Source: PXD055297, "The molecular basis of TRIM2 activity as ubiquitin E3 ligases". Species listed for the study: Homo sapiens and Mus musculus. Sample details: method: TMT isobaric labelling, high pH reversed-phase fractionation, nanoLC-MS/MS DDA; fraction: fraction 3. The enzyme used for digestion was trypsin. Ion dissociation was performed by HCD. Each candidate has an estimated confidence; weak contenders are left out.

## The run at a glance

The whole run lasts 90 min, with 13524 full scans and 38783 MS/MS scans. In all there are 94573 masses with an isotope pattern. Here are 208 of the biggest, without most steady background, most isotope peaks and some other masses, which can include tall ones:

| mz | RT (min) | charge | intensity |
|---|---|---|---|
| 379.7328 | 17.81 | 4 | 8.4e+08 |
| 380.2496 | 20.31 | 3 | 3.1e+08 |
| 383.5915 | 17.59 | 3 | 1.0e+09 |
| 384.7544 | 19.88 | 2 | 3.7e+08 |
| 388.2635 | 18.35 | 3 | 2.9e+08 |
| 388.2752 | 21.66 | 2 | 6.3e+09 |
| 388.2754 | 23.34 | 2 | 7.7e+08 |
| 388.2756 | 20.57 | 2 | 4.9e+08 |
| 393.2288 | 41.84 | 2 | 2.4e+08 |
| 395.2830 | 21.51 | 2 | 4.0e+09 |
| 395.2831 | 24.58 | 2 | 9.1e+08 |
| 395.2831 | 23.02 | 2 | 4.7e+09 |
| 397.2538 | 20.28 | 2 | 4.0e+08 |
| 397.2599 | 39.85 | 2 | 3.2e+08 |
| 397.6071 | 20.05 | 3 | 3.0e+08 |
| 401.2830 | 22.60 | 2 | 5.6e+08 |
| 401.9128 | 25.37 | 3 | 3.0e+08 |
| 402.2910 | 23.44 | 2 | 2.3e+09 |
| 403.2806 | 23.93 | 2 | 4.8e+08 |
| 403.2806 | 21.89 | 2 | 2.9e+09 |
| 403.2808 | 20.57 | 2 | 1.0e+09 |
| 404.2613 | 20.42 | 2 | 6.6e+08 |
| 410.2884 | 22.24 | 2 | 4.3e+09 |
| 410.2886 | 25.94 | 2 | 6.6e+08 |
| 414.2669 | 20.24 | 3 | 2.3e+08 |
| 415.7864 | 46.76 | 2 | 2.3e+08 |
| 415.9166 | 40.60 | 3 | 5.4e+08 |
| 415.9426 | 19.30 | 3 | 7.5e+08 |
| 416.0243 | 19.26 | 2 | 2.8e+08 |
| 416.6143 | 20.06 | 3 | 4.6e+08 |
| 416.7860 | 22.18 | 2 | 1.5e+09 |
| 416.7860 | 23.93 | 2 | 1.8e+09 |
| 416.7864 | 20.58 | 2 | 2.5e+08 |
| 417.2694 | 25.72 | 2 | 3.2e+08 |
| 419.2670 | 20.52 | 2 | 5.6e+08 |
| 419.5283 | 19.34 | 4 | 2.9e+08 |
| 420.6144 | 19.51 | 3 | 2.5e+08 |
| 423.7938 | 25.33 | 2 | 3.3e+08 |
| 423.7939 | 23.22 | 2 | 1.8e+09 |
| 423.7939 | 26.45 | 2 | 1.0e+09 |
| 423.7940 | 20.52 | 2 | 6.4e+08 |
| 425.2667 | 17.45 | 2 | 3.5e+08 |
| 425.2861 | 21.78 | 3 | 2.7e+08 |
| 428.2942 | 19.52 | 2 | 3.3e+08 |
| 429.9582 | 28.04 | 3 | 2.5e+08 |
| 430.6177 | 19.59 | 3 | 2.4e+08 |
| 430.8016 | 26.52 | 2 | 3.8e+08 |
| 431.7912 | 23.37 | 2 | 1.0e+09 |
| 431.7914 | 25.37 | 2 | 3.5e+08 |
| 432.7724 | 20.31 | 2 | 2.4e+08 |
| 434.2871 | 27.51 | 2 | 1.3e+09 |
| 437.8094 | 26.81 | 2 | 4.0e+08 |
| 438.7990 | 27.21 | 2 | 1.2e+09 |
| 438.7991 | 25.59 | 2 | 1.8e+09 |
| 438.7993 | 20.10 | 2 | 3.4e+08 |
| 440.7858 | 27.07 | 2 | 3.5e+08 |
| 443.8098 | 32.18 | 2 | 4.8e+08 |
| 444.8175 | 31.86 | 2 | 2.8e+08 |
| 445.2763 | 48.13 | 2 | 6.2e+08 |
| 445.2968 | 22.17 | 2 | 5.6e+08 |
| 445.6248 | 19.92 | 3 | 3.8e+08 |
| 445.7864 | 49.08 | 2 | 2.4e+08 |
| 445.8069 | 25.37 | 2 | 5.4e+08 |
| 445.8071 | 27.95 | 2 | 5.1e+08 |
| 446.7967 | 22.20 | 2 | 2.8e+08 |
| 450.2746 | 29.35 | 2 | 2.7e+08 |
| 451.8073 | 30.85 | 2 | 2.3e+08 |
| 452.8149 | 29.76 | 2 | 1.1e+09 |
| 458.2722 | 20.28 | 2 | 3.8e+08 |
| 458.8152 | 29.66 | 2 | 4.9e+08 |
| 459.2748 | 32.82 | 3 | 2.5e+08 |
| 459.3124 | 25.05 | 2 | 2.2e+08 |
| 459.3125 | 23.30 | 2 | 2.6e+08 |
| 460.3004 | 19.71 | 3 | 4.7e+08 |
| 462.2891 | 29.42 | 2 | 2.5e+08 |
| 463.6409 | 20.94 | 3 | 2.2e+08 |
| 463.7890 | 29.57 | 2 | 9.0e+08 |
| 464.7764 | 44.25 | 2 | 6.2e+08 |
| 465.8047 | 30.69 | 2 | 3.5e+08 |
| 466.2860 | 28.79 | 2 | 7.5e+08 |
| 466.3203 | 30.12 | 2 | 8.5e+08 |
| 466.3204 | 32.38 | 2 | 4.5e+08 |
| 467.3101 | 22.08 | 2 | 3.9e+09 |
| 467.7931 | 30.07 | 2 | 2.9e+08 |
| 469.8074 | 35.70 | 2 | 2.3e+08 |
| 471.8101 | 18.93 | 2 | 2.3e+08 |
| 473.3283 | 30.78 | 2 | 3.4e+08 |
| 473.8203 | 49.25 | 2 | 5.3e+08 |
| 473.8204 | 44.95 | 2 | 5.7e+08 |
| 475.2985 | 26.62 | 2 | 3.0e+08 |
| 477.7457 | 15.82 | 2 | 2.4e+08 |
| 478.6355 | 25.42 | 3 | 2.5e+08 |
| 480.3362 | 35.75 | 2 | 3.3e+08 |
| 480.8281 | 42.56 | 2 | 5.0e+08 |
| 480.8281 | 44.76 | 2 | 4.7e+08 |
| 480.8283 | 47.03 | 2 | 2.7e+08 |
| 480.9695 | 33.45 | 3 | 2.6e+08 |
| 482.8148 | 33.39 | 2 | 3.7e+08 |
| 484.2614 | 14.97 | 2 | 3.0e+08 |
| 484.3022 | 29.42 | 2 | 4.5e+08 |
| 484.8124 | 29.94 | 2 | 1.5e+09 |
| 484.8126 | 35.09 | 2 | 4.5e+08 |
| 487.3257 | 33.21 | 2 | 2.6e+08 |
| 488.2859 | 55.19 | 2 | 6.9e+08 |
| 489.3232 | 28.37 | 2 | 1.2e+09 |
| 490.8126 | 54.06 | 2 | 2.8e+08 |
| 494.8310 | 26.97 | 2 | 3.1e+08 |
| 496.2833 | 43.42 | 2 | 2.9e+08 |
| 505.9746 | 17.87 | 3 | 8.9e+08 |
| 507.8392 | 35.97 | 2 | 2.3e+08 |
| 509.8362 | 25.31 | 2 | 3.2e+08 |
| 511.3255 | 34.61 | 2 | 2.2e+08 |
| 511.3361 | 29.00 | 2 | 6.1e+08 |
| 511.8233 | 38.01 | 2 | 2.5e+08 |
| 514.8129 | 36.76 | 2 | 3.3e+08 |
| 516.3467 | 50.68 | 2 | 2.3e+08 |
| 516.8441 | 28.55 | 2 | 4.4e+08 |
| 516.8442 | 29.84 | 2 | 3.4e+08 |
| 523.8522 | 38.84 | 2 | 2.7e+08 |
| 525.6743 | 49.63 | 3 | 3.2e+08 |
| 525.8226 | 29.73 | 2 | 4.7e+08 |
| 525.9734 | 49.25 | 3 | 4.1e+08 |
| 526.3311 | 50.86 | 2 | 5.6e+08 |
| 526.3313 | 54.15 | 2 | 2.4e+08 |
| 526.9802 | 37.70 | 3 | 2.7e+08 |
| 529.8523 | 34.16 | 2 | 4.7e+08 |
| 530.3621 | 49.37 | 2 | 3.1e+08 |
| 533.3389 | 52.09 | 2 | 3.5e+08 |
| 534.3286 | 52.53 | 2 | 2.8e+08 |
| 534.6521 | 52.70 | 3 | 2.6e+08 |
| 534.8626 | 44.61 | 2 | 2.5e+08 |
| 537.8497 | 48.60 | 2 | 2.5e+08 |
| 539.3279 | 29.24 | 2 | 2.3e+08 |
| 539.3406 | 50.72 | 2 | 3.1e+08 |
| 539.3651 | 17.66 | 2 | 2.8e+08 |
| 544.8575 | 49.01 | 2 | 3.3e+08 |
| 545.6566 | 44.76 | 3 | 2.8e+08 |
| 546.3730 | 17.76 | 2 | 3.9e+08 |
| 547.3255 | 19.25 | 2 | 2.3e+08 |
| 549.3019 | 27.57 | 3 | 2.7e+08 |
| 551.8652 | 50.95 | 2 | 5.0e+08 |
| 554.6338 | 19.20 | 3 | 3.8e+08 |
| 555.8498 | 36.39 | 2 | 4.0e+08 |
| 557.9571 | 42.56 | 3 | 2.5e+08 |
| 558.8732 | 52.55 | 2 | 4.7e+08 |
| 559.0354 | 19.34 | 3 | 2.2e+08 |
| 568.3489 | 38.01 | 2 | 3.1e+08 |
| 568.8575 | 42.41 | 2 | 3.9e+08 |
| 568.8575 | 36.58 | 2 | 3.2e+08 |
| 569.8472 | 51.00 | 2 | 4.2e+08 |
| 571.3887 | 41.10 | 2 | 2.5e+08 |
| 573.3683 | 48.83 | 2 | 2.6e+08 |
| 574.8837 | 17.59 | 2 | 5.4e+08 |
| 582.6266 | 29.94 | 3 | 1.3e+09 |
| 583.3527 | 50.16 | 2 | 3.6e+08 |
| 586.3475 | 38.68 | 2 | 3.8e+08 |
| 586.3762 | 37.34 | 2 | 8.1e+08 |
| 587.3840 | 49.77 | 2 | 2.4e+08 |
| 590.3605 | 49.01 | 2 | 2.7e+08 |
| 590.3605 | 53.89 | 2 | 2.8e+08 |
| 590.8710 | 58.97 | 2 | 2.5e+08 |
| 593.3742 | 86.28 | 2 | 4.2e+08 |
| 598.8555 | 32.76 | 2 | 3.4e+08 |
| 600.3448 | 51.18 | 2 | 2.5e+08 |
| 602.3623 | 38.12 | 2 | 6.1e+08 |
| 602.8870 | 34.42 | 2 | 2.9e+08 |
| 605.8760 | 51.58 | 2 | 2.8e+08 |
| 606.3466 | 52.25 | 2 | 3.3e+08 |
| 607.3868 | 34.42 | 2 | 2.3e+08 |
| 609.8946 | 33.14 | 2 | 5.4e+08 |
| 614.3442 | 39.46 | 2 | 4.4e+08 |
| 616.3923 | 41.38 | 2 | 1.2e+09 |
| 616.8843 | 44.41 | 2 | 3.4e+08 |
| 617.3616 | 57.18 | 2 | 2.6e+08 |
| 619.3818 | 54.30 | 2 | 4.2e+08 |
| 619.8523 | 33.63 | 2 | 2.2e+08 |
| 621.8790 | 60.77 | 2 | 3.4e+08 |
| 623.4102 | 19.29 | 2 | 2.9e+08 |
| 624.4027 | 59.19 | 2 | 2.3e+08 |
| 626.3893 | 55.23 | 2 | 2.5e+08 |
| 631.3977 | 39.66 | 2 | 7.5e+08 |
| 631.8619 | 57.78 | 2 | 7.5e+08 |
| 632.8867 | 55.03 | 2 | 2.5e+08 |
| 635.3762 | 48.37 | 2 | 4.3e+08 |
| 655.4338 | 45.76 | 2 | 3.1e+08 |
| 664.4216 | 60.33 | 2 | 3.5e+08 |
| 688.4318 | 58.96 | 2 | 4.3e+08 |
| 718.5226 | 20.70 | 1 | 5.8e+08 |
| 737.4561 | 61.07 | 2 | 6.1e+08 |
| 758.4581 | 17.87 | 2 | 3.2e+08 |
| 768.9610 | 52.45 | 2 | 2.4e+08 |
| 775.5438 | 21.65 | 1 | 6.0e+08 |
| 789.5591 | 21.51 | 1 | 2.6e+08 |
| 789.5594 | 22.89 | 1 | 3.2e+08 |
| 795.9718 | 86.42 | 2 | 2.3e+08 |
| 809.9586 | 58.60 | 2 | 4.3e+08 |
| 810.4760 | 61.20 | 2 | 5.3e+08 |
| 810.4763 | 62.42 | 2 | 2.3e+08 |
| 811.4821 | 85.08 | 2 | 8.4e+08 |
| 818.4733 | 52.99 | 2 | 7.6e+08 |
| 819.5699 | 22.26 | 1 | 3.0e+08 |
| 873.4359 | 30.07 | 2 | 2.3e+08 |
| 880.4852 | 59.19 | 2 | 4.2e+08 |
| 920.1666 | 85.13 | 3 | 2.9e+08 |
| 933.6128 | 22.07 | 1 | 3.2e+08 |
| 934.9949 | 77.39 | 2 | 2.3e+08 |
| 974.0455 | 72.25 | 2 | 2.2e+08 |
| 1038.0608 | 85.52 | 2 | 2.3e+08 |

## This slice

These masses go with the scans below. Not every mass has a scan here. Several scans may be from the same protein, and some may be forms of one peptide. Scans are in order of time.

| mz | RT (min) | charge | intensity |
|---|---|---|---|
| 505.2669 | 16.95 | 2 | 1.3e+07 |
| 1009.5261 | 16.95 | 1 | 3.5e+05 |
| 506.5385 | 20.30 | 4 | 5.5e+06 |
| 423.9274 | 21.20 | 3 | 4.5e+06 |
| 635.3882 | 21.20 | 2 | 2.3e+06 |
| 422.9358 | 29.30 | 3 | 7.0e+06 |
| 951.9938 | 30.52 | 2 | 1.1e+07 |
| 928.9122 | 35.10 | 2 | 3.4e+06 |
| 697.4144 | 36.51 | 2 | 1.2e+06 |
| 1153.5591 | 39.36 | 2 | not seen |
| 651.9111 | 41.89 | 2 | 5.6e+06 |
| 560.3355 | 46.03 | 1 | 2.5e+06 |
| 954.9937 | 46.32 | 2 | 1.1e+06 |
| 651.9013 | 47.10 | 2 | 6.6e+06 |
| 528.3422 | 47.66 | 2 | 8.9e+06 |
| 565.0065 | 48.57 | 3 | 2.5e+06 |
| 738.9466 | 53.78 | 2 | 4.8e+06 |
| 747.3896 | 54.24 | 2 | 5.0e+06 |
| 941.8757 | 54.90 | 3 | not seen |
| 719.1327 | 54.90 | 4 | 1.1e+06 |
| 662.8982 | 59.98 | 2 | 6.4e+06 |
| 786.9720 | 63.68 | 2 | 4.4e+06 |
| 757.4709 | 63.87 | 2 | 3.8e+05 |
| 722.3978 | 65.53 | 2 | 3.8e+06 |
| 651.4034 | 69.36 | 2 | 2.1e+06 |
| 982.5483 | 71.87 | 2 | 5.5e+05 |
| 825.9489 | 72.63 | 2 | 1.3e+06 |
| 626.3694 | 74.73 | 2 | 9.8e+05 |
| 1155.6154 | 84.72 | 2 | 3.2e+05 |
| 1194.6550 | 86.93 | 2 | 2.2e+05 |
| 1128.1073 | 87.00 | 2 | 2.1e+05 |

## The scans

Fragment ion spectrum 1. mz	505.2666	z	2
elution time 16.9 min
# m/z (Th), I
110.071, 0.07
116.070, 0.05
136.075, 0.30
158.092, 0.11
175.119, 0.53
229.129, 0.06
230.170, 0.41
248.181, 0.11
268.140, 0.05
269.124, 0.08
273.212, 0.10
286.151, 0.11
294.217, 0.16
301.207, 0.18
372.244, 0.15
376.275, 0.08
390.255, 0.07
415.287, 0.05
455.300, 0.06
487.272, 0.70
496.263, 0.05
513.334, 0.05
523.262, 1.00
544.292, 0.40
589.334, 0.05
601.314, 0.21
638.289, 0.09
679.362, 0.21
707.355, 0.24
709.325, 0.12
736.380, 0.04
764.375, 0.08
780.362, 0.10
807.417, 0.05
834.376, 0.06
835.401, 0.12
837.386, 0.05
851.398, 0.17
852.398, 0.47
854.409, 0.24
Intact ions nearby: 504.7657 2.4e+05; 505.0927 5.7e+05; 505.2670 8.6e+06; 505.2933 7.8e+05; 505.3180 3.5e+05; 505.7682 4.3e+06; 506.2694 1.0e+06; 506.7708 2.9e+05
Best hit: (tmt)-AADGYQR
Match confidence: 99%
Also possible: n/a
Peak annotations:
523.262 → y4
487.272 → b3
175.119 → y1
230.170 → tag ion
544.292 → b4
136.075 → imm Y
707.355 → b5
679.362 → a5
301.207 → b1
372.244 → b2
709.325 → y6
286.151 → y2-NH3
158.092 → y1-NH3
273.212 → a1
638.289 → y5
496.263 → prec-H2O++

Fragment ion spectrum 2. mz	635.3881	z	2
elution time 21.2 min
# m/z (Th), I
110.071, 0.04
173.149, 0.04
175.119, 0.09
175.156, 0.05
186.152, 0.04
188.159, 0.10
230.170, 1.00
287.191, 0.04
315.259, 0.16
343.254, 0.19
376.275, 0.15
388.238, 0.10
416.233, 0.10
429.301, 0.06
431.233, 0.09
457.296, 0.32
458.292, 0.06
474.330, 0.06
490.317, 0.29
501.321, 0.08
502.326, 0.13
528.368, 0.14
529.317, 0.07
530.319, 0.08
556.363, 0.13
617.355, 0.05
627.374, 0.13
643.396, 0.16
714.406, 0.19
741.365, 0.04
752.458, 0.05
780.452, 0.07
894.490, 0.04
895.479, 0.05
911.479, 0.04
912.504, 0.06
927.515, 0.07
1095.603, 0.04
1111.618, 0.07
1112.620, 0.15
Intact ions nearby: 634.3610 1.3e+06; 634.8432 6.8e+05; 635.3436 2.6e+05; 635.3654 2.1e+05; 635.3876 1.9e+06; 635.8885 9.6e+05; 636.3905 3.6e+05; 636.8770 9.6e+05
Best hit: (tmt)-LNVSHNK(tmt)
Match confidence: 99%
Also possible: n/a
Peak annotations:
230.170 → tag ion
457.296 → b2
490.317 → y2
714.406 → y4
343.254 → b1
643.396 → b4
315.259 → a1
376.275 → y1
528.368 → a3
556.363 → b3
627.374 → y3
927.515 → y6
780.452 → b5
429.301 → a2
752.458 → a5
110.071 → imm H
894.490 → b6

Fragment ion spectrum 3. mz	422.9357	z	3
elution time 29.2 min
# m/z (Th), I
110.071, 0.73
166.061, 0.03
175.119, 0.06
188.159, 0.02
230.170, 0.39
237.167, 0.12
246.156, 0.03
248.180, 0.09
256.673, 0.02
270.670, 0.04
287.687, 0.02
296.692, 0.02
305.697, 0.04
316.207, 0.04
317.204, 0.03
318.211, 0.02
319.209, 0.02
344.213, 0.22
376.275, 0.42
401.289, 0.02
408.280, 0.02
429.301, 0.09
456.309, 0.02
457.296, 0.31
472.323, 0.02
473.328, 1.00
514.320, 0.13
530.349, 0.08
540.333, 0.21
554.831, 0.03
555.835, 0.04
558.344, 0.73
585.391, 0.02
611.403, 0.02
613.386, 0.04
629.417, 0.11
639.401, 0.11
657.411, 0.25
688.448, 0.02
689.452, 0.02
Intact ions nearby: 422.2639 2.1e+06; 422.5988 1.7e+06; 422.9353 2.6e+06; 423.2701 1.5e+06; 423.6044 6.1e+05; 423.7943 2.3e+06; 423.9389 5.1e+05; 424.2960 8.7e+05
Best hit: (tmt)-NLTVHPK(tmt)
Match confidence: 99%
Also possible: n/a
Peak annotations:
473.328 → y2
558.344 → b3
110.071 → imm H
376.275 → y1
230.170 → tag ion
457.296 → b2
657.411 → b4
344.213 → b1
540.333 → b3-H2O
237.167 → y2++
639.401 → b4-H2O
629.417 → a4
429.301 → a2
530.349 → a3
305.697 → y3++

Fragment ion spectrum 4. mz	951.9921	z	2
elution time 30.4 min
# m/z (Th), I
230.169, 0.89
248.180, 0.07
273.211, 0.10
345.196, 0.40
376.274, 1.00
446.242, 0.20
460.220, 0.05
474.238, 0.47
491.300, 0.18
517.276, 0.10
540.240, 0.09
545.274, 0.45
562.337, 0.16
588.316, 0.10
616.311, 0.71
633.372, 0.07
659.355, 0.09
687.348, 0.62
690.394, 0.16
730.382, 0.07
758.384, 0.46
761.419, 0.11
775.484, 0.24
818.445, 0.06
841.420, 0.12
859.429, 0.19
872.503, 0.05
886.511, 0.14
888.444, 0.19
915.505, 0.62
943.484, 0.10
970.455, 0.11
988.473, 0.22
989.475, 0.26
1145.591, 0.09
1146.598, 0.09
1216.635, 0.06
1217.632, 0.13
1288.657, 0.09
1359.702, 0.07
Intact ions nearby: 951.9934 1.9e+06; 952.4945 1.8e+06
Best hit: (tmt)-DEAAAATEPGAGAADK(tmt)
Match confidence: 99%
Also possible: n/a
Peak annotations:
376.274 → y1
230.169 → tag ion
616.311 → b4
687.348 → b5
915.505 → y8
474.238 → b2
758.384 → b6
545.274 → b3
345.196 → b1
989.475 → b8 iso1
988.473 → b8
446.242 → a2
859.429 → b7
491.300 → y2
690.394 → y5
562.337 → y3
841.420 → b7-H2O
970.455 → b8-H2O
943.484 → prec-NH3++
588.316 → a4
517.276 → a3
659.355 → a5
1146.598 → y10 iso1
1145.591 → y10
633.372 → y4
818.445 → y7
1216.635 → y11

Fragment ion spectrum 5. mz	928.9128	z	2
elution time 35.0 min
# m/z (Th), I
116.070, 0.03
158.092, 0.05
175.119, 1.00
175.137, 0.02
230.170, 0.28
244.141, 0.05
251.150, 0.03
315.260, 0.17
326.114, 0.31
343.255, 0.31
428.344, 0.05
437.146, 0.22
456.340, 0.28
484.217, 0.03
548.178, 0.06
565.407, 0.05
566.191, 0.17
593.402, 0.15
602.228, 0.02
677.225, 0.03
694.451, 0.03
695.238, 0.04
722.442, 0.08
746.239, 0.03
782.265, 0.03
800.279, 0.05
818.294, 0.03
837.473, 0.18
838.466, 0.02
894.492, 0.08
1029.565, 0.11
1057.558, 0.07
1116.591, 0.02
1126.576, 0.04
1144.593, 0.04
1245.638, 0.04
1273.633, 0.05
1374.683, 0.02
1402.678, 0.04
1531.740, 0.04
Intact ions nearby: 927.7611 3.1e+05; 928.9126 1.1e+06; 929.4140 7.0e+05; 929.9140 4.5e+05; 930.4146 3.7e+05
Best hit: (tmt)-IIHEDGYSEEEC(triox)R
Match confidence: 90%
Also possible: n/a
Peak annotations:
175.119 → y1
326.114 → y2
343.255 → b1
230.170 → tag ion
456.340 → b2
437.146 → y3-H2O
837.473 → b5
315.260 → a1
566.191 → y4-H2O
593.402 → b3
1029.565 → a7
894.492 → b6
722.442 → b4
1057.558 → b7
1273.633 → b9
800.279 → y6
428.344 → a2
158.092 → y1-NH3
565.407 → a3
1144.593 → b8
695.238 → y5-H2O
1531.740 → b11
1402.678 → b10
1245.638 → a9
1126.576 → b8-H2O
782.265 → y6-H2O
694.451 → a4
251.150 → internal IH
1374.683 → a10
1116.591 → a8

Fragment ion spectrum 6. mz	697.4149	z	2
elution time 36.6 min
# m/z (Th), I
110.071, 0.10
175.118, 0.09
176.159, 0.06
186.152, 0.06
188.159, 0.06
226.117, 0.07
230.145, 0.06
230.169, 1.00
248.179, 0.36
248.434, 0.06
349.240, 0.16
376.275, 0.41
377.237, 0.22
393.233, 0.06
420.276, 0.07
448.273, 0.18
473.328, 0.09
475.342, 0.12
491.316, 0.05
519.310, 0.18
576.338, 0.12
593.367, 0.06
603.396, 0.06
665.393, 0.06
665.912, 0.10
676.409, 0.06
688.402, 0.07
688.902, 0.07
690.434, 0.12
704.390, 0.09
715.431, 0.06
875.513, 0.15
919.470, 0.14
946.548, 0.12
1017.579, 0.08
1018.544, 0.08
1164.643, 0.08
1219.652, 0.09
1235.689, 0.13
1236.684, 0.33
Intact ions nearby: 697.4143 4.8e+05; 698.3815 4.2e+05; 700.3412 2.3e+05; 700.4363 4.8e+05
Best hit: (tmt)-AFAQGSNLK(tmt)
Match confidence: 80%
Also possible: (tmt)-FAAQGSNLK(tmt) (15%)
Peak annotations for the first candidate:
230.169 → tag ion
376.275 → y1
448.273 → b2
519.310 → b3
875.513 → y6
690.434 → y4
946.548 → y7
704.390 → b5
1018.544 → b8
420.276 → a2
688.902 → prec-NH3++
688.402 → prec-H2O++
603.396 → y3
491.316 → a3

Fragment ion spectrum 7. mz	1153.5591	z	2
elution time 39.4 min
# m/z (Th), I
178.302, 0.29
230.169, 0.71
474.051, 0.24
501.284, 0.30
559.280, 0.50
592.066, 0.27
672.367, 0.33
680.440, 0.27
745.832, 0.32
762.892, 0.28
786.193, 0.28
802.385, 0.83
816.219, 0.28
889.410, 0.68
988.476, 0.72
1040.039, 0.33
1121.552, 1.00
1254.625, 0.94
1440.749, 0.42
Best hit: (tmt)-TNQNDSVPETAM(ox)TLPSEAR
Match confidence: 90%
Also possible: n/a
Peak annotations:
1121.552 → prec-CH4SO++
1254.625 → y12-CH4SO
802.385 → b5
988.476 → b7
230.169 → tag ion
889.410 → b6
559.280 → y5
672.367 → y6

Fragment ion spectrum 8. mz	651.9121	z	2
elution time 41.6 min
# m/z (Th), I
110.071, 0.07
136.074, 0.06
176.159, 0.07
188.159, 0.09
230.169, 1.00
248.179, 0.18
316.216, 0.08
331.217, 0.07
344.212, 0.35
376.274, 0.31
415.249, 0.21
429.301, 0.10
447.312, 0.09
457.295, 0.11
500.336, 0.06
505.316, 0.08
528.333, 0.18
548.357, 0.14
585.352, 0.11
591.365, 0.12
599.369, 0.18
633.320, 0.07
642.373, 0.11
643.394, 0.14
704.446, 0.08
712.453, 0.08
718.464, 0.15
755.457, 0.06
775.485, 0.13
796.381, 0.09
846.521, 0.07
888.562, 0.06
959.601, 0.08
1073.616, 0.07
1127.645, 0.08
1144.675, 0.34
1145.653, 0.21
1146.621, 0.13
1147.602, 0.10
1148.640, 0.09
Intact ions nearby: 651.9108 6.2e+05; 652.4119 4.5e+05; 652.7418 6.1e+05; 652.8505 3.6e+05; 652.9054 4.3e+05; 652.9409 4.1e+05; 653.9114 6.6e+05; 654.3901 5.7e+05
Best hit: (tmt)-NAIAITNK(tmt)
Match confidence: 99%
Also possible: n/a
Peak annotations:
230.169 → tag ion
344.212 → b1
376.274 → y1
415.249 → b2
599.369 → b4
528.333 → b3
643.394 → prec-NH3++
775.485 → y5
591.365 → y3
316.216 → a1
712.453 → b5
704.446 → y4
959.601 → y7
888.562 → y6
500.336 → a3

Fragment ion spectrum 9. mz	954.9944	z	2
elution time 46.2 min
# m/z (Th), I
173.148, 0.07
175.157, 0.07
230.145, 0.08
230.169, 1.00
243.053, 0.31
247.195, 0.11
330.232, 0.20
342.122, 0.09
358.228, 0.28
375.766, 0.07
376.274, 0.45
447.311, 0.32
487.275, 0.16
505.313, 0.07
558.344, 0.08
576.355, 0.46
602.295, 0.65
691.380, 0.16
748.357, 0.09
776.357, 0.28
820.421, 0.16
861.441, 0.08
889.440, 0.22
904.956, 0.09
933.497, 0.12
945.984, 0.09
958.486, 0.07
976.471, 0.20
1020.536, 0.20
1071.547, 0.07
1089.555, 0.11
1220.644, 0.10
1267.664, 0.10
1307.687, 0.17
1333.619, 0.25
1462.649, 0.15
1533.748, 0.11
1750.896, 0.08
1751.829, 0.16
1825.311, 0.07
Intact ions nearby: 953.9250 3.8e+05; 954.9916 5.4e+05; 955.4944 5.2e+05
Best hit: (tmt)-QEDSSLSLEDEAK(tmt)
Match confidence: 99%
Also possible: n/a
Peak annotations:
230.169 → tag ion
602.295 → b3
576.355 → y3
376.274 → y1
447.311 → y2
358.228 → b1
776.357 → b5
1333.619 → b10
889.440 → b6
330.232 → a1
1020.536 → y7
976.471 → b7
1307.687 → y10
691.380 → y4
820.421 → y5
487.275 → b2
1462.649 → b11
933.497 → y6
1089.555 → b8
1533.748 → y12-H2O
1220.644 → y9
945.984 → prec-H2O++
558.344 → y3-H2O
1071.547 → b8-H2O

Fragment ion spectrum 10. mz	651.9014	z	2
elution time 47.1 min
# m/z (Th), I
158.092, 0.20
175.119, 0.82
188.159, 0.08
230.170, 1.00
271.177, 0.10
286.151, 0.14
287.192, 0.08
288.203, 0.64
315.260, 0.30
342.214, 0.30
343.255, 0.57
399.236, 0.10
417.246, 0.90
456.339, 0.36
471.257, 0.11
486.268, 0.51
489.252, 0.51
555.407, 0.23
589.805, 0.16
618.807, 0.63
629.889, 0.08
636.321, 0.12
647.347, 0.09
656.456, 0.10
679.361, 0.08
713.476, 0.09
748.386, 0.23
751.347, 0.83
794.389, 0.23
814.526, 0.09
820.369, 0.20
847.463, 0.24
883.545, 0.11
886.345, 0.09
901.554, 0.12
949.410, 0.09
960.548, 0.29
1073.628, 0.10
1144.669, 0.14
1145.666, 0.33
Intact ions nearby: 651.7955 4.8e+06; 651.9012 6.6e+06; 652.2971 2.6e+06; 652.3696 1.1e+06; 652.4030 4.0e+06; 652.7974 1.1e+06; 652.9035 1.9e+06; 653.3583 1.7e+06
Best hit: (tmt)-LIVTGTSVQR
Match confidence: 99%
Also possible: n/a
Peak annotations:
230.170 → tag ion
175.119 → y1
343.255 → b1
456.339 → b2
315.260 → a1
960.548 → y9
847.463 → y8
555.407 → b3
158.092 → y1-NH3
286.151 → y2-NH3
901.554 → b7
883.545 → b7-H2O
656.456 → b4
647.347 → y6
814.526 → b6
713.476 → b5

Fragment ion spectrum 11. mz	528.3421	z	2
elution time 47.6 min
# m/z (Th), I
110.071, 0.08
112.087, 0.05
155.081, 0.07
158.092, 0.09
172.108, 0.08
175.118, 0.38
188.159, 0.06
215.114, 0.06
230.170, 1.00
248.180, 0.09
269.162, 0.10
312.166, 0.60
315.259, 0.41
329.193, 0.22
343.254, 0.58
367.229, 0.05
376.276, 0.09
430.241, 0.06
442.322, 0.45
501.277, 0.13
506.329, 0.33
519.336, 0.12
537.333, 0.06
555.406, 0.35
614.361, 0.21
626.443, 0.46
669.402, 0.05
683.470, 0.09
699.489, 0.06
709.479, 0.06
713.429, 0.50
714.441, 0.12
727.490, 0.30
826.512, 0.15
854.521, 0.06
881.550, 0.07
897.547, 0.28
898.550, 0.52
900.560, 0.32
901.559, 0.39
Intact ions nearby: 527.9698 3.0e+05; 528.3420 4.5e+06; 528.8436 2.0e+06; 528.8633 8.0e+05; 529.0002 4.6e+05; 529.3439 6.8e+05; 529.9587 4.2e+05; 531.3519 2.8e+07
Best hit: (tmt)-IVIATPGR
Match confidence: 50%
Also possible: (tmt)-VIIATPGR (25%)
Peak annotations for the first candidate:
230.170 → tag ion
312.166 → y3-NH3
343.254 → b1
713.429 → y7
626.443 → b4
442.322 → b2
315.259 → a1
175.118 → y1
555.406 → b3
727.490 → b5
329.193 → y3
614.361 → y6
501.277 → y5
519.336 → prec-H2O++
158.092 → y1-NH3
155.081 → internal PG
215.114 → y2-NH3
430.241 → y4
709.479 → b5-H2O
112.087 → imm R-NH3

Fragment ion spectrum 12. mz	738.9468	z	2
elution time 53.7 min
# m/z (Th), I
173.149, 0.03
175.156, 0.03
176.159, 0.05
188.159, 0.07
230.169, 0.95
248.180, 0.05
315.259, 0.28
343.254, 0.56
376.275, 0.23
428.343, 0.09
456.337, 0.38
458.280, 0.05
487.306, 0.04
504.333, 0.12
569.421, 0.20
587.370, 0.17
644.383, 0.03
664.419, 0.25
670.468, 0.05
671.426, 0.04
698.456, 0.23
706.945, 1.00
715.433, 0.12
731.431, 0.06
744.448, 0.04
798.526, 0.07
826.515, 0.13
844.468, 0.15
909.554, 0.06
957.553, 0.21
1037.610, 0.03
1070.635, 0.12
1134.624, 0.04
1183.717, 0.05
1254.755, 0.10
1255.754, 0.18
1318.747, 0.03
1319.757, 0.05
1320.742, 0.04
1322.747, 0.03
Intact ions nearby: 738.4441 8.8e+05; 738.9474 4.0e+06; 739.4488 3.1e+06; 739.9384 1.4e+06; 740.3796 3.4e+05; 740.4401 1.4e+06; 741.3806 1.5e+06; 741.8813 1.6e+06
Best hit: (tmt)-LILEQM(ox)QK(tmt)
Match confidence: 99%
Also possible: n/a
Peak annotations:
706.945 → prec-CH4SO++
230.169 → tag ion
343.254 → b1
456.337 → b2
315.259 → a1
376.275 → y1
957.553 → y6-CH4SO
569.421 → b3
587.370 → y3-CH4SO
844.468 → y5-CH4SO
826.515 → b5
504.333 → y2
1070.635 → y7-CH4SO
715.433 → y4-CH4SO
428.343 → a2
798.526 → a5
909.554 → b6-CH4SO
487.306 → y2-NH3
1037.610 → b7-CH4SO

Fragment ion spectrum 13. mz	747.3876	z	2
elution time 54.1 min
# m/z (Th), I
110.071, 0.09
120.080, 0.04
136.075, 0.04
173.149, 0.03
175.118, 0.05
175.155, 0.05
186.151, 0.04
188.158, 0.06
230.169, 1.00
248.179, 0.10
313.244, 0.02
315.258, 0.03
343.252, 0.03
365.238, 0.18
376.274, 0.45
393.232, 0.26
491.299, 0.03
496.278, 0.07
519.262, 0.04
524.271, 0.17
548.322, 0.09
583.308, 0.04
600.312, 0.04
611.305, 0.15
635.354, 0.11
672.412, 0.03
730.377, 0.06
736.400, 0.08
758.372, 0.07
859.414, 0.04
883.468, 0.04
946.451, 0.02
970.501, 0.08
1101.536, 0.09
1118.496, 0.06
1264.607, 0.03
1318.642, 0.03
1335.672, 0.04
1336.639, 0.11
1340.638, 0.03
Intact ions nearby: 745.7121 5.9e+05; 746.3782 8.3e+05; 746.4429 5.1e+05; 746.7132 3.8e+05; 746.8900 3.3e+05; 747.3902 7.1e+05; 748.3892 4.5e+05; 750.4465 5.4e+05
Best hit: (tmt)-YMSFTSGDK(tmt)
Match confidence: 99%
Also possible: n/a
Peak annotations:
230.169 → tag ion
376.274 → y1
393.232 → b1
365.238 → a1
524.271 → b2
611.305 → b3
635.354 → y4
1101.536 → y8
548.322 → y3
736.400 → y5
970.501 → y7
758.372 → b4
496.278 → a2
1118.496 → b8
730.377 → a4
859.414 → b5
136.075 → imm Y
583.308 → a3
883.468 → y6
120.080 → imm F
491.299 → y2
946.451 → b6

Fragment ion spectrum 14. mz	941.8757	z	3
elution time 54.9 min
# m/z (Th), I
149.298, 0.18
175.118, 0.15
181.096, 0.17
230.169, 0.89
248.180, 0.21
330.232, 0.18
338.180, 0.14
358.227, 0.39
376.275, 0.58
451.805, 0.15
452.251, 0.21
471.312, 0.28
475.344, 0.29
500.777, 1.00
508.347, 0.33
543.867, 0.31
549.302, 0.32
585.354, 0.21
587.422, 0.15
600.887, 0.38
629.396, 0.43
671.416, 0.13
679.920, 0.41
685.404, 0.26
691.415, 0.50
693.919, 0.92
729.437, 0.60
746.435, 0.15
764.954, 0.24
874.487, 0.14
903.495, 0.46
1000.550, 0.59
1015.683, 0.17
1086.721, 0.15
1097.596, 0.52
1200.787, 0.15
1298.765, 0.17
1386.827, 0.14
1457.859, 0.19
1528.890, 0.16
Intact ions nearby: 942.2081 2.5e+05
Best hit: (tmt)-K(tmt)LTTLANGEAAPTPPPDSEVK(tmt)
Match confidence: 99%
Also possible: n/a
Peak annotations:
500.777 → y7++
693.919 → b9++
230.169 → tag ion
729.437 → b10++
1000.550 → y7
376.275 → y1
1097.596 → y8
691.415 → y4
903.495 → y6
629.396 → b8++
600.887 → b7++
508.347 → b5++
549.302 → y8++
543.867 → b6++
475.344 → y2
685.404 → b9-NH3++
764.954 → b11++
452.251 → y6++
1457.859 → b10
1015.683 → b5
1528.890 → b11
587.422 → b1
451.805 → b4++
1086.721 → b6
1386.827 → b9

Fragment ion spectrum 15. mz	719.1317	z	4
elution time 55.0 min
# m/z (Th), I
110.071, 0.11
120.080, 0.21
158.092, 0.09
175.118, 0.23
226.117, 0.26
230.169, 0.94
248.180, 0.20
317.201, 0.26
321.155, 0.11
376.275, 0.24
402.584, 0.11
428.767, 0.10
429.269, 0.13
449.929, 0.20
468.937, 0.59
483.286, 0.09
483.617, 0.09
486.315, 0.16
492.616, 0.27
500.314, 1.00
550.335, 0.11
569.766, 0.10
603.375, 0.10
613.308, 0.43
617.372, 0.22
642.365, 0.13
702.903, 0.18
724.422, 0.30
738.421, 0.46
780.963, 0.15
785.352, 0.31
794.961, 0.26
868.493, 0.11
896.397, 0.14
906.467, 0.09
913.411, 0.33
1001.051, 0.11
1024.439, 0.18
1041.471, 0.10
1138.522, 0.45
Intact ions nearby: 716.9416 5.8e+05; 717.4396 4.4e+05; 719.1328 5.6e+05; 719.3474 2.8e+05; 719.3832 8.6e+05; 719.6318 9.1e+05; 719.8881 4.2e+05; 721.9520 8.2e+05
Best hit: (tmt)-SPVEK(tmt)PHNGALFPQQGDFQYR
Match confidence: 99%
Also possible: n/a
Peak annotations:
500.314 → b5++
230.169 → tag ion
468.937 → b9+++
738.421 → b10++
1138.522 → y9
613.308 → y4
913.411 → y7
785.352 → y6
492.616 → b10+++
317.201 → b1
794.961 → b11++
226.117 → internal PQ
175.118 → y1
617.372 → b7++
120.080 → imm F
449.929 → b8+++
1024.439 → y8-NH3
702.903 → b9++
642.365 → b4
868.493 → b12++
321.155 → y2-NH3
110.071 → imm H
1041.471 → y8
569.766 → y9++
158.092 → y1-NH3

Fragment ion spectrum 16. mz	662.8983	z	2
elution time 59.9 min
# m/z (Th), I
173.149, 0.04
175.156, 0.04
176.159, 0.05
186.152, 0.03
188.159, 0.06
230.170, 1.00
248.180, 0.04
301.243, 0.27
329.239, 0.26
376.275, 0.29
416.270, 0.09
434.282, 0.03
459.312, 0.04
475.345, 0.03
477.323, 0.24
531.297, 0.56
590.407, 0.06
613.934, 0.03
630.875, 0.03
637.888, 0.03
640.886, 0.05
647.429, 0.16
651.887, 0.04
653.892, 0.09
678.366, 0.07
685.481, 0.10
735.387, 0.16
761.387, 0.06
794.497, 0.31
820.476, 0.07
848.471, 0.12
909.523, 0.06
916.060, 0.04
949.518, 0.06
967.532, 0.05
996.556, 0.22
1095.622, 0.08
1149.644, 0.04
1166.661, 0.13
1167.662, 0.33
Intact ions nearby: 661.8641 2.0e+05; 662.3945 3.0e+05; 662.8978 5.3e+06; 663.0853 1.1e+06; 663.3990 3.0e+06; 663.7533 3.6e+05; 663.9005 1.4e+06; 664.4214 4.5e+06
Best hit: (tmt)-VSDFGLTK(tmt)
Match confidence: 99%
Also possible: n/a
Peak annotations:
230.170 → tag ion
531.297 → b3
794.497 → y5
376.275 → y1
301.243 → a1
329.239 → b1
477.323 → y2
996.556 → y7
647.429 → y4
735.387 → b5
848.471 → b6
416.270 → b2
653.892 → prec-H2O++
678.366 → b4
820.476 → a6
590.407 → y3
909.523 → y6
949.518 → b7
459.312 → y2-H2O

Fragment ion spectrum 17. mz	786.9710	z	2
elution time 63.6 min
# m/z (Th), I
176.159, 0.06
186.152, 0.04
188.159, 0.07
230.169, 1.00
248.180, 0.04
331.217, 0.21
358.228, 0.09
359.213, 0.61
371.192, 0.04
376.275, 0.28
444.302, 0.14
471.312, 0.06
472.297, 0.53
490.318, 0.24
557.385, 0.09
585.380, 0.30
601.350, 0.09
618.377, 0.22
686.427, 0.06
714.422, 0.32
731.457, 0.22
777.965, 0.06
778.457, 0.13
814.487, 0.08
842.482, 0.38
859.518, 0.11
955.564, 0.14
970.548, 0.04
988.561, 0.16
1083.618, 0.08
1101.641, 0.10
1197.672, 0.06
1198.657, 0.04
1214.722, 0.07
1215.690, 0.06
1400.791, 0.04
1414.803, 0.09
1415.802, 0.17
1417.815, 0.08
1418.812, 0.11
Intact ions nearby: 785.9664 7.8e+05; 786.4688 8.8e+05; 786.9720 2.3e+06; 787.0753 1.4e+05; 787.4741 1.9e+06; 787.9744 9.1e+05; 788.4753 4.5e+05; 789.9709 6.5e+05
Best hit: (tmt)-ELIEQLQNK(tmt)
Match confidence: 95%
Also possible: n/a
Peak annotations:
230.169 → tag ion
359.213 → b1
472.297 → b2
842.482 → b5
714.422 → b4
585.380 → b3
376.275 → y1
490.318 → y2
618.377 → y3
731.457 → y4
331.217 → a1
988.561 → y6
444.302 → a2
955.564 → b6
778.457 → prec-NH3++
859.518 → y5
1101.641 → y7
557.385 → a3
601.350 → y3-NH3
1083.618 → b7
814.487 → a5
1214.722 → y8
777.965 → prec-H2O++
1197.672 → b8
686.427 → a4
371.192 → internal IEQ
970.548 → y6-H2O

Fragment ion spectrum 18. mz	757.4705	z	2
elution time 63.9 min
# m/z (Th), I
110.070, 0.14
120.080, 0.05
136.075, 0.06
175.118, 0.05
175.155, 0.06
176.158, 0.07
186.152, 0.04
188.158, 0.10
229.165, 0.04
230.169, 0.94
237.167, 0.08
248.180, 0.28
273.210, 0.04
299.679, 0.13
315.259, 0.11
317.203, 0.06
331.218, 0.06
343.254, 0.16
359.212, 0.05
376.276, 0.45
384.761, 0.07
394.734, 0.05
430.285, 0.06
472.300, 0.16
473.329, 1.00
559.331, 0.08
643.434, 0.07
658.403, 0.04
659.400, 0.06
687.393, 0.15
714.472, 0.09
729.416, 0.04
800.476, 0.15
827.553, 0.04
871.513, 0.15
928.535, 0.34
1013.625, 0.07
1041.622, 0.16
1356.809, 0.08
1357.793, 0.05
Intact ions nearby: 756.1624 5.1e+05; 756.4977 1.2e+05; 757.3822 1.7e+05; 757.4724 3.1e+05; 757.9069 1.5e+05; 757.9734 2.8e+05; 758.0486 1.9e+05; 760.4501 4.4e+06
Best hit: (tmt)-LESQLAGIPK(tmt)
Match confidence: 99%
Also possible: n/a
Peak annotations:
473.329 → y2
230.169 → tag ion
376.276 → y1
928.535 → b7
1041.622 → b8
472.300 → b2
343.254 → b1
871.513 → b6
687.393 → b4
800.476 → b5
315.259 → a1
714.472 → y5
559.331 → b3
1013.625 → a8
643.434 → y4
827.553 → y6

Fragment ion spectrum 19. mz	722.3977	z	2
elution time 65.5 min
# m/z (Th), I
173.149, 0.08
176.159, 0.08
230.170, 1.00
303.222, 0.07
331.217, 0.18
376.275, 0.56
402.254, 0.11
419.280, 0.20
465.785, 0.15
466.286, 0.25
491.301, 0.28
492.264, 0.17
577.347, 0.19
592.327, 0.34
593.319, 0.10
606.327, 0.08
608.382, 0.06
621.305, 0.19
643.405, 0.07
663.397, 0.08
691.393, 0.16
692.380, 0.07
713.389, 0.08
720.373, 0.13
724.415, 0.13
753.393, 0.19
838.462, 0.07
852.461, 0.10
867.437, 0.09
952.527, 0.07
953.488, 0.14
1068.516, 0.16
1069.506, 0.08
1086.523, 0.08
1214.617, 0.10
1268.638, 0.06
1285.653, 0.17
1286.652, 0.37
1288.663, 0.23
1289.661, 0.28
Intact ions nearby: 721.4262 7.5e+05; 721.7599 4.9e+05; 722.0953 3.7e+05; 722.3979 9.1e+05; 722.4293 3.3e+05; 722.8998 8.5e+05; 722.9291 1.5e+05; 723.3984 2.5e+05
Best hit: (tmt)-FDEVFSNK(tmt)
Match confidence: 99%
Also possible: n/a
Peak annotations:
230.170 → tag ion
376.275 → y1
621.305 → b3
577.347 → y3
492.264 → b2
1068.516 → b7
720.373 → b4
724.415 → y4
867.437 → b5
713.389 → prec-H2O++
692.380 → a4
952.527 → y6

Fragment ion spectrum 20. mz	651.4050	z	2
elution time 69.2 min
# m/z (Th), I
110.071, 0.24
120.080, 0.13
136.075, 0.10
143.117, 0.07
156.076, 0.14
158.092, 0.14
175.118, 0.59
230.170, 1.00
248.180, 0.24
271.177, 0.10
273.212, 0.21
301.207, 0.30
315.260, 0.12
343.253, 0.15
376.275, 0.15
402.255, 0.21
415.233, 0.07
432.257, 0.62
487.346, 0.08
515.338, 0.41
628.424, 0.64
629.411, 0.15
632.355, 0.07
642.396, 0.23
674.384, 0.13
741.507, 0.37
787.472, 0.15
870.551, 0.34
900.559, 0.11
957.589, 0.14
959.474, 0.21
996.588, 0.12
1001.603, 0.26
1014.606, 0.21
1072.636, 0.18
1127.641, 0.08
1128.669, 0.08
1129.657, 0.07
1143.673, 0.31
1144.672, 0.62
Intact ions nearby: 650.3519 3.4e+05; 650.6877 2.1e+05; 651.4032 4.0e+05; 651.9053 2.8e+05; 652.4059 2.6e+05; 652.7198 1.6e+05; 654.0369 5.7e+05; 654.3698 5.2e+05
Best hit: (tmt)-ATLLLESGIR
Match confidence: 99%
Also possible: n/a
Peak annotations:
230.170 → tag ion
628.424 → b4
432.257 → y4
175.118 → y1
515.338 → b3
741.507 → b5
870.551 → b6
301.207 → b1
1001.603 → y9
642.396 → prec-H2O++
273.212 → a1
1014.606 → b8
402.255 → b2
787.472 → y7
957.589 → b7
158.092 → y1-NH3
674.384 → y6
996.588 → b8-H2O
900.559 → y8
271.177 → y2-NH3
487.346 → a3
415.233 → y4-NH3

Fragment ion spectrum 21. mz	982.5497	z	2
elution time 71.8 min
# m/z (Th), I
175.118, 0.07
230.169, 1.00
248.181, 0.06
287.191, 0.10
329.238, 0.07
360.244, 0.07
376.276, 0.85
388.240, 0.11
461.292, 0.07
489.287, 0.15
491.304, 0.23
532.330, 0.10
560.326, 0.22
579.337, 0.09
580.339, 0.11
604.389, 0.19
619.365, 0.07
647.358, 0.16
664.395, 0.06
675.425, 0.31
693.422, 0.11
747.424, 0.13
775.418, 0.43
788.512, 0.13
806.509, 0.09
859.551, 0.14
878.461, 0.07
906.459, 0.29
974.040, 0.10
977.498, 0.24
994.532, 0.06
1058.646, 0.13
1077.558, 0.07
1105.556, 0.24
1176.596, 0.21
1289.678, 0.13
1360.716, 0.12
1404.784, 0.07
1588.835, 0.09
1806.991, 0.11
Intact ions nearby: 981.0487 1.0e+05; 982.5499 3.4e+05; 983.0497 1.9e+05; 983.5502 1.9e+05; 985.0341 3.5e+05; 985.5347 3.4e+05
Best hit: (tmt)-GTTASQMAQALALDK(tmt)
Match confidence: 99%
Also possible: n/a
Peak annotations:
230.169 → tag ion
376.276 → y1
775.418 → b6
675.425 → y4
906.459 → b7
977.498 → b8
1105.556 → b9
491.304 → y2
560.326 → b4
1176.596 → b10
604.389 → y3
647.358 → b5
489.287 → b3
859.551 → y6
788.512 → y5
747.424 → a6
1289.678 → b11
1058.646 → y8
1360.716 → b12
388.240 → b2
974.040 → prec-NH3++
532.330 → a4
287.191 → b1
1588.835 → b14
360.244 → a2
878.461 → a7
1077.558 → a9
619.365 → a5
461.292 → a3
1404.784 → y11

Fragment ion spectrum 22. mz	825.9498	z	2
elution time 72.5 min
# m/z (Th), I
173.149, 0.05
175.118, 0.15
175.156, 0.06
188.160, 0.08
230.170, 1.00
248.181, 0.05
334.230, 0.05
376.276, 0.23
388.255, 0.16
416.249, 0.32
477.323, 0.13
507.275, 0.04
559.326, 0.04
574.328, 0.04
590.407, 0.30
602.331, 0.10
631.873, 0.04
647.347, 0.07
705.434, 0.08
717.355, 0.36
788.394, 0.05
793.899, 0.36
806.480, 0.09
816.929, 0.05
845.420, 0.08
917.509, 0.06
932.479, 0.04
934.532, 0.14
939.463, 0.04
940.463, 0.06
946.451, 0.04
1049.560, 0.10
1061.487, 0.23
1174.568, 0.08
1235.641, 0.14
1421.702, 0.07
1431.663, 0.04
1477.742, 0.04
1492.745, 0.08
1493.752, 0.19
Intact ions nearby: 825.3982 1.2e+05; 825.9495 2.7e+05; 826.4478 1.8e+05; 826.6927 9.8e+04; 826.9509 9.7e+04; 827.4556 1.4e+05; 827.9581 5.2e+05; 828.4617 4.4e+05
Best hit: (tmt)-WWDQTDLTK(tmt)
Match confidence: 99%
Also possible: n/a
Peak annotations:
230.170 → tag ion
717.355 → b3
416.249 → b1
590.407 → y3
1061.487 → b6
376.276 → y1
388.255 → a1
1235.641 → y8
934.532 → y6
477.323 → y2
1049.560 → y7
602.331 → b2
806.480 → y5
1174.568 → b7
845.420 → b4
705.434 → y4
917.509 → y6-NH3
574.328 → a2
946.451 → b5

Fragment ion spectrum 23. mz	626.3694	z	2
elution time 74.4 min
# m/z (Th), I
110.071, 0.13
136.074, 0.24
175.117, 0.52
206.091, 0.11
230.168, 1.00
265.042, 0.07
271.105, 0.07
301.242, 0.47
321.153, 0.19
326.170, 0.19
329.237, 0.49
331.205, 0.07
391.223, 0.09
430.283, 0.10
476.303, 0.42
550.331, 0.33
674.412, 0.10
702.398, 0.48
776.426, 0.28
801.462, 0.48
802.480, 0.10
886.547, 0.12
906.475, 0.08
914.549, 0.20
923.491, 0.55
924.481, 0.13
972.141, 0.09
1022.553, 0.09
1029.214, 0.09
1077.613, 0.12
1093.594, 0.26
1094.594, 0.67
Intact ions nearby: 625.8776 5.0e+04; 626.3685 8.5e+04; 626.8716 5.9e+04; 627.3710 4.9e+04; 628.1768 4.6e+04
Best hit: (tmt)-VFPEVLYR
Match confidence: 99%
Also possible: n/a
Peak annotations:
230.168 → tag ion
923.491 → y7
175.117 → y1
329.237 → b1
801.462 → b5
702.398 → b4
301.242 → a1
476.303 → b2
550.331 → y4
776.426 → y6
136.074 → imm Y
914.549 → b6
326.170 → internal PEV
321.153 → y2-NH3
1077.613 → b7

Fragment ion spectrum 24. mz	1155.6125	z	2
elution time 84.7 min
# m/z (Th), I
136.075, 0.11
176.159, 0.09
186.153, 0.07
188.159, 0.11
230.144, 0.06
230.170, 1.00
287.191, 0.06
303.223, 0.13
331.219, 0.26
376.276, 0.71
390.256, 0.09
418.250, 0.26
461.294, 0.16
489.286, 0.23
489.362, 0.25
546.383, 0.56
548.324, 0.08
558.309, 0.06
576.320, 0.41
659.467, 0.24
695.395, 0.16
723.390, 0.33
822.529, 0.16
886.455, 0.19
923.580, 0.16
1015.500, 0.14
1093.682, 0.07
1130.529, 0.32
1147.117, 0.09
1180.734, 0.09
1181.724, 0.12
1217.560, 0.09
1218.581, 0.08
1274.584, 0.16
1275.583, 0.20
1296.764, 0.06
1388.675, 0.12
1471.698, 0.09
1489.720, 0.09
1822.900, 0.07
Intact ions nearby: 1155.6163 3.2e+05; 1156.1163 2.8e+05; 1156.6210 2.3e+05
Best hit: (tmt)-TSASFYEDSGITYLGIK(tmt)
Match confidence: 99%
Also possible: n/a
Peak annotations:
230.170 → tag ion
376.276 → y1
546.383 → y3
576.320 → b4
723.390 → b5
1130.529 → b8
331.219 → b1
418.250 → b2
489.362 → y2
659.467 → y4
489.286 → b3
1275.583 → b10 iso1
886.455 → b6
923.580 → y6
1274.584 → b10
822.529 → y5
461.294 → a3
695.395 → a5
1015.500 → b7
303.223 → a1
136.075 → imm Y
1217.560 → b9
390.256 → a2
1147.117 → prec-NH3++
548.324 → a4
1093.682 → y8
558.309 → b4-H2O

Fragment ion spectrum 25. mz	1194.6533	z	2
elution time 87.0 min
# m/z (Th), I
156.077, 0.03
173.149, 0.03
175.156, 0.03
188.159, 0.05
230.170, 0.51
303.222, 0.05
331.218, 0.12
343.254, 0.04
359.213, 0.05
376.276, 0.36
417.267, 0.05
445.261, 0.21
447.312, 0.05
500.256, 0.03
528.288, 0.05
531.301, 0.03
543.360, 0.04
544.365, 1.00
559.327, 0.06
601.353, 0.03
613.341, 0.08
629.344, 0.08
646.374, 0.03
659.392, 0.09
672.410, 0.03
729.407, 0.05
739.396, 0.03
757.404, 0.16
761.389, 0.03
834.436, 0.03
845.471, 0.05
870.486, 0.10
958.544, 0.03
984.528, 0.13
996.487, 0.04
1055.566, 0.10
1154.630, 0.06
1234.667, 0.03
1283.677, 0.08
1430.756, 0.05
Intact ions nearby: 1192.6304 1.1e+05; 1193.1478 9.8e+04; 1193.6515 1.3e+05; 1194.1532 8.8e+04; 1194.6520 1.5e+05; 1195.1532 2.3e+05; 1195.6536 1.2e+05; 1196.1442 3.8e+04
Best hit: (tmt)-TNPSQLNAVEFLWDPAK(tmt)
Match confidence: 99%
Also possible: n/a
Peak annotations:
544.365 → y3
230.170 → tag ion
376.276 → y1
445.261 → b2
757.404 → b5
984.528 → b7
331.218 → b1
870.486 → b6
1055.566 → b8
659.392 → y4
1283.677 → b10
629.344 → b4
1154.630 → b9
729.407 → a5
447.312 → y2
417.267 → a2
303.222 → a1
1430.756 → b11
845.471 → y5
739.396 → b5-H2O
1234.667 → y8
601.353 → a4

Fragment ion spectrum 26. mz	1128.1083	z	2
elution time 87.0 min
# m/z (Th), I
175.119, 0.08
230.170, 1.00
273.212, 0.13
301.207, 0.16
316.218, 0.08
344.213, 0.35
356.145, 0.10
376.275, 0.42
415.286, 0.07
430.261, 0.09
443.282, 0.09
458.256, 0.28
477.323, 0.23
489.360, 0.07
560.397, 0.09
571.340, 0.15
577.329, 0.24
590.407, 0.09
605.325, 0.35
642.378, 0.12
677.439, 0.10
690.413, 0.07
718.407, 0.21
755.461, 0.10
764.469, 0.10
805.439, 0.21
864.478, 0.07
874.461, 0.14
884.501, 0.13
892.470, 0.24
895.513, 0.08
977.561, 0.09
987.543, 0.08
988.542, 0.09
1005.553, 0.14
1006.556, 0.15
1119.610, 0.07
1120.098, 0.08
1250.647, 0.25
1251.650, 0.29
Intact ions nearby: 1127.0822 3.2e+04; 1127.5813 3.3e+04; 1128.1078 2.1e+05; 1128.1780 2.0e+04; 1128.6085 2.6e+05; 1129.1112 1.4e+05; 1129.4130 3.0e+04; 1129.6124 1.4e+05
Best hit: (tmt)-NNFLSSLPEEMSSLTK(tmt)
Match confidence: 99%
Also possible: n/a
Peak annotations:
230.170 → tag ion
376.275 → y1
605.325 → b3
344.213 → b1
1251.650 → y9 iso1
458.256 → b2
1250.647 → y9
577.329 → a3
892.470 → b6
477.323 → y2
805.439 → b5
718.407 → b4
1006.556 → b7 iso1
874.461 → b6-H2O
1005.553 → b7
677.439 → y4
764.469 → y5
356.145 → internal PEE
988.542 → b7-H2O iso1
430.261 → a2
590.407 → y3
977.561 → a7
316.218 → a1
895.513 → y6
987.543 → b7-H2O
864.478 → a6
690.413 → a4
Looks chimeric with: (tmt)-NVQALEIELQSQLALK(tmt), 2+, precursor 1128.18. Ions: b2 443.282, y2 489.360, y3 560.397, b3 571.340, b4 642.378, b5 755.461, b6 884.501

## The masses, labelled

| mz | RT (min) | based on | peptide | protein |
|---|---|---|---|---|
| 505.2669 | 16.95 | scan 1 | (tmt)-AADGYQR | Stip1 |
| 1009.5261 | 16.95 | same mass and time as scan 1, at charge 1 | (tmt)-AADGYQR | Stip1 |
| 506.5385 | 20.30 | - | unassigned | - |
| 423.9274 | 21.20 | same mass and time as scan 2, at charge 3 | (tmt)-LNVSHNK(tmt) | Lrrc40 |
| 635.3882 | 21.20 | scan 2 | (tmt)-LNVSHNK(tmt) | Lrrc40 |
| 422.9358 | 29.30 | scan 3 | (tmt)-NLTVHPK(tmt) | Wdr70 |
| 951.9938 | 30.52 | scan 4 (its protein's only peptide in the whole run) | (tmt)-DEAAAATEPGAGAADK(tmt) | Marcks (rests on one peptide) |
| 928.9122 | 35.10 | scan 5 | (tmt)-IIHEDGYSEEEC(triox)R | Gnai2 |
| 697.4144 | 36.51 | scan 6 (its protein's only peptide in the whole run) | (tmt)-AFAQGSNLK(tmt) (uncertain) | Predicted gene 17067 (E9Q6S4), if the peptide is right (rests on one peptide) |
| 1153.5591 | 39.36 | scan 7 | (tmt)-TNQNDSVPETAM(ox)TLPSEAR | Lrrc40 |
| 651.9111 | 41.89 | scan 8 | (tmt)-NAIAITNK(tmt) | Smap1 |
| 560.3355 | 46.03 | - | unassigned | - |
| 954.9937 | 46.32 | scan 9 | (tmt)-QEDSSLSLEDEAK(tmt) | Ubp1 |
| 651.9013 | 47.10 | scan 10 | (tmt)-LIVTGTSVQR | Wdr70 |
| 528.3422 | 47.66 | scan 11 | (tmt)-IVIATPGR (only a guess) | - |
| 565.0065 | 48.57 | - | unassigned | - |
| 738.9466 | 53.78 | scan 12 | (tmt)-LILEQM(ox)QK(tmt) | Stip1 |
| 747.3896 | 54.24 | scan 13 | (tmt)-YMSFTSGDK(tmt) | Pak3 |
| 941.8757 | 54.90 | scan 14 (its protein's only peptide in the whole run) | (tmt)-K(tmt)LTTLANGEAAPTPPPDSEVK(tmt) | Ddx18 (rests on one peptide) |
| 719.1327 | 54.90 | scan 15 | (tmt)-SPVEK(tmt)PHNGALFPQQGDFQYR | Slc35e1 |
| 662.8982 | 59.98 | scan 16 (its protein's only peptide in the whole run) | (tmt)-VSDFGLTK(tmt) | Csk (rests on one peptide) |
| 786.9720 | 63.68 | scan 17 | (tmt)-ELIEQLQNK(tmt) | Stip1 (or a close relative) |
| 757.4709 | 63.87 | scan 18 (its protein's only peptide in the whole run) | (tmt)-LESQLAGIPK(tmt) | Abcd2 (rests on one peptide) |
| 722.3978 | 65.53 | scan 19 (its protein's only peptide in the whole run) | (tmt)-FDEVFSNK(tmt) | Wapl (rests on one peptide) |
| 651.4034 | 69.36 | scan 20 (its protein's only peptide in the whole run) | (tmt)-ATLLLESGIR | Nemf (rests on one peptide) |
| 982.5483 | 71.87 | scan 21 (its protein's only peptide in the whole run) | (tmt)-GTTASQMAQALALDK(tmt) | Serpinb6 (rests on one peptide) |
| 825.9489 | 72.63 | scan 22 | (tmt)-WWDQTDLTK(tmt) | Lrrc40 |
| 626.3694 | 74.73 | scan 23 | (tmt)-VFPEVLYR | Lrrc40 |
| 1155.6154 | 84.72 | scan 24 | (tmt)-TSASFYEDSGITYLGIK(tmt) | Dusp3 |
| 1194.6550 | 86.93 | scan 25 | (tmt)-TNPSQLNAVEFLWDPAK(tmt) | Ubp1 |
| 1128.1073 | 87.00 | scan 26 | (tmt)-NNFLSSLPEEMSSLTK(tmt) | Lrrc40 |

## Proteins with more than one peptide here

- Scans 1, 12 and 17: 3 peptides of Stress-induced-phosphoprotein 1 (Stip1, Q60864). These scans cover residues 154-162, 464-470 and 506-513 of its 543 residues. 1 of the peptides could also come from a close relative.
- Scans 2, 7, 22, 23 and 26: 5 peptides of Leucine-rich repeat-containing protein 40 (Lrrc40, Q9CRC8). These scans cover residues 78-86, 133-139, 374-392, 481-496 and 509-516 of its 602 residues.
- Scans 3 and 10: 2 peptides of WD repeat-containing protein 70 (Wdr70, Q3TWF6). These scans cover residues 365-371 and 440-449 of its 657 residues.
- Scans 9 and 25: 2 peptides of Upstream-binding protein 1 (Ubp1, Q811S7). These scans cover residues 48-60 and 162-178 of its 540 residues.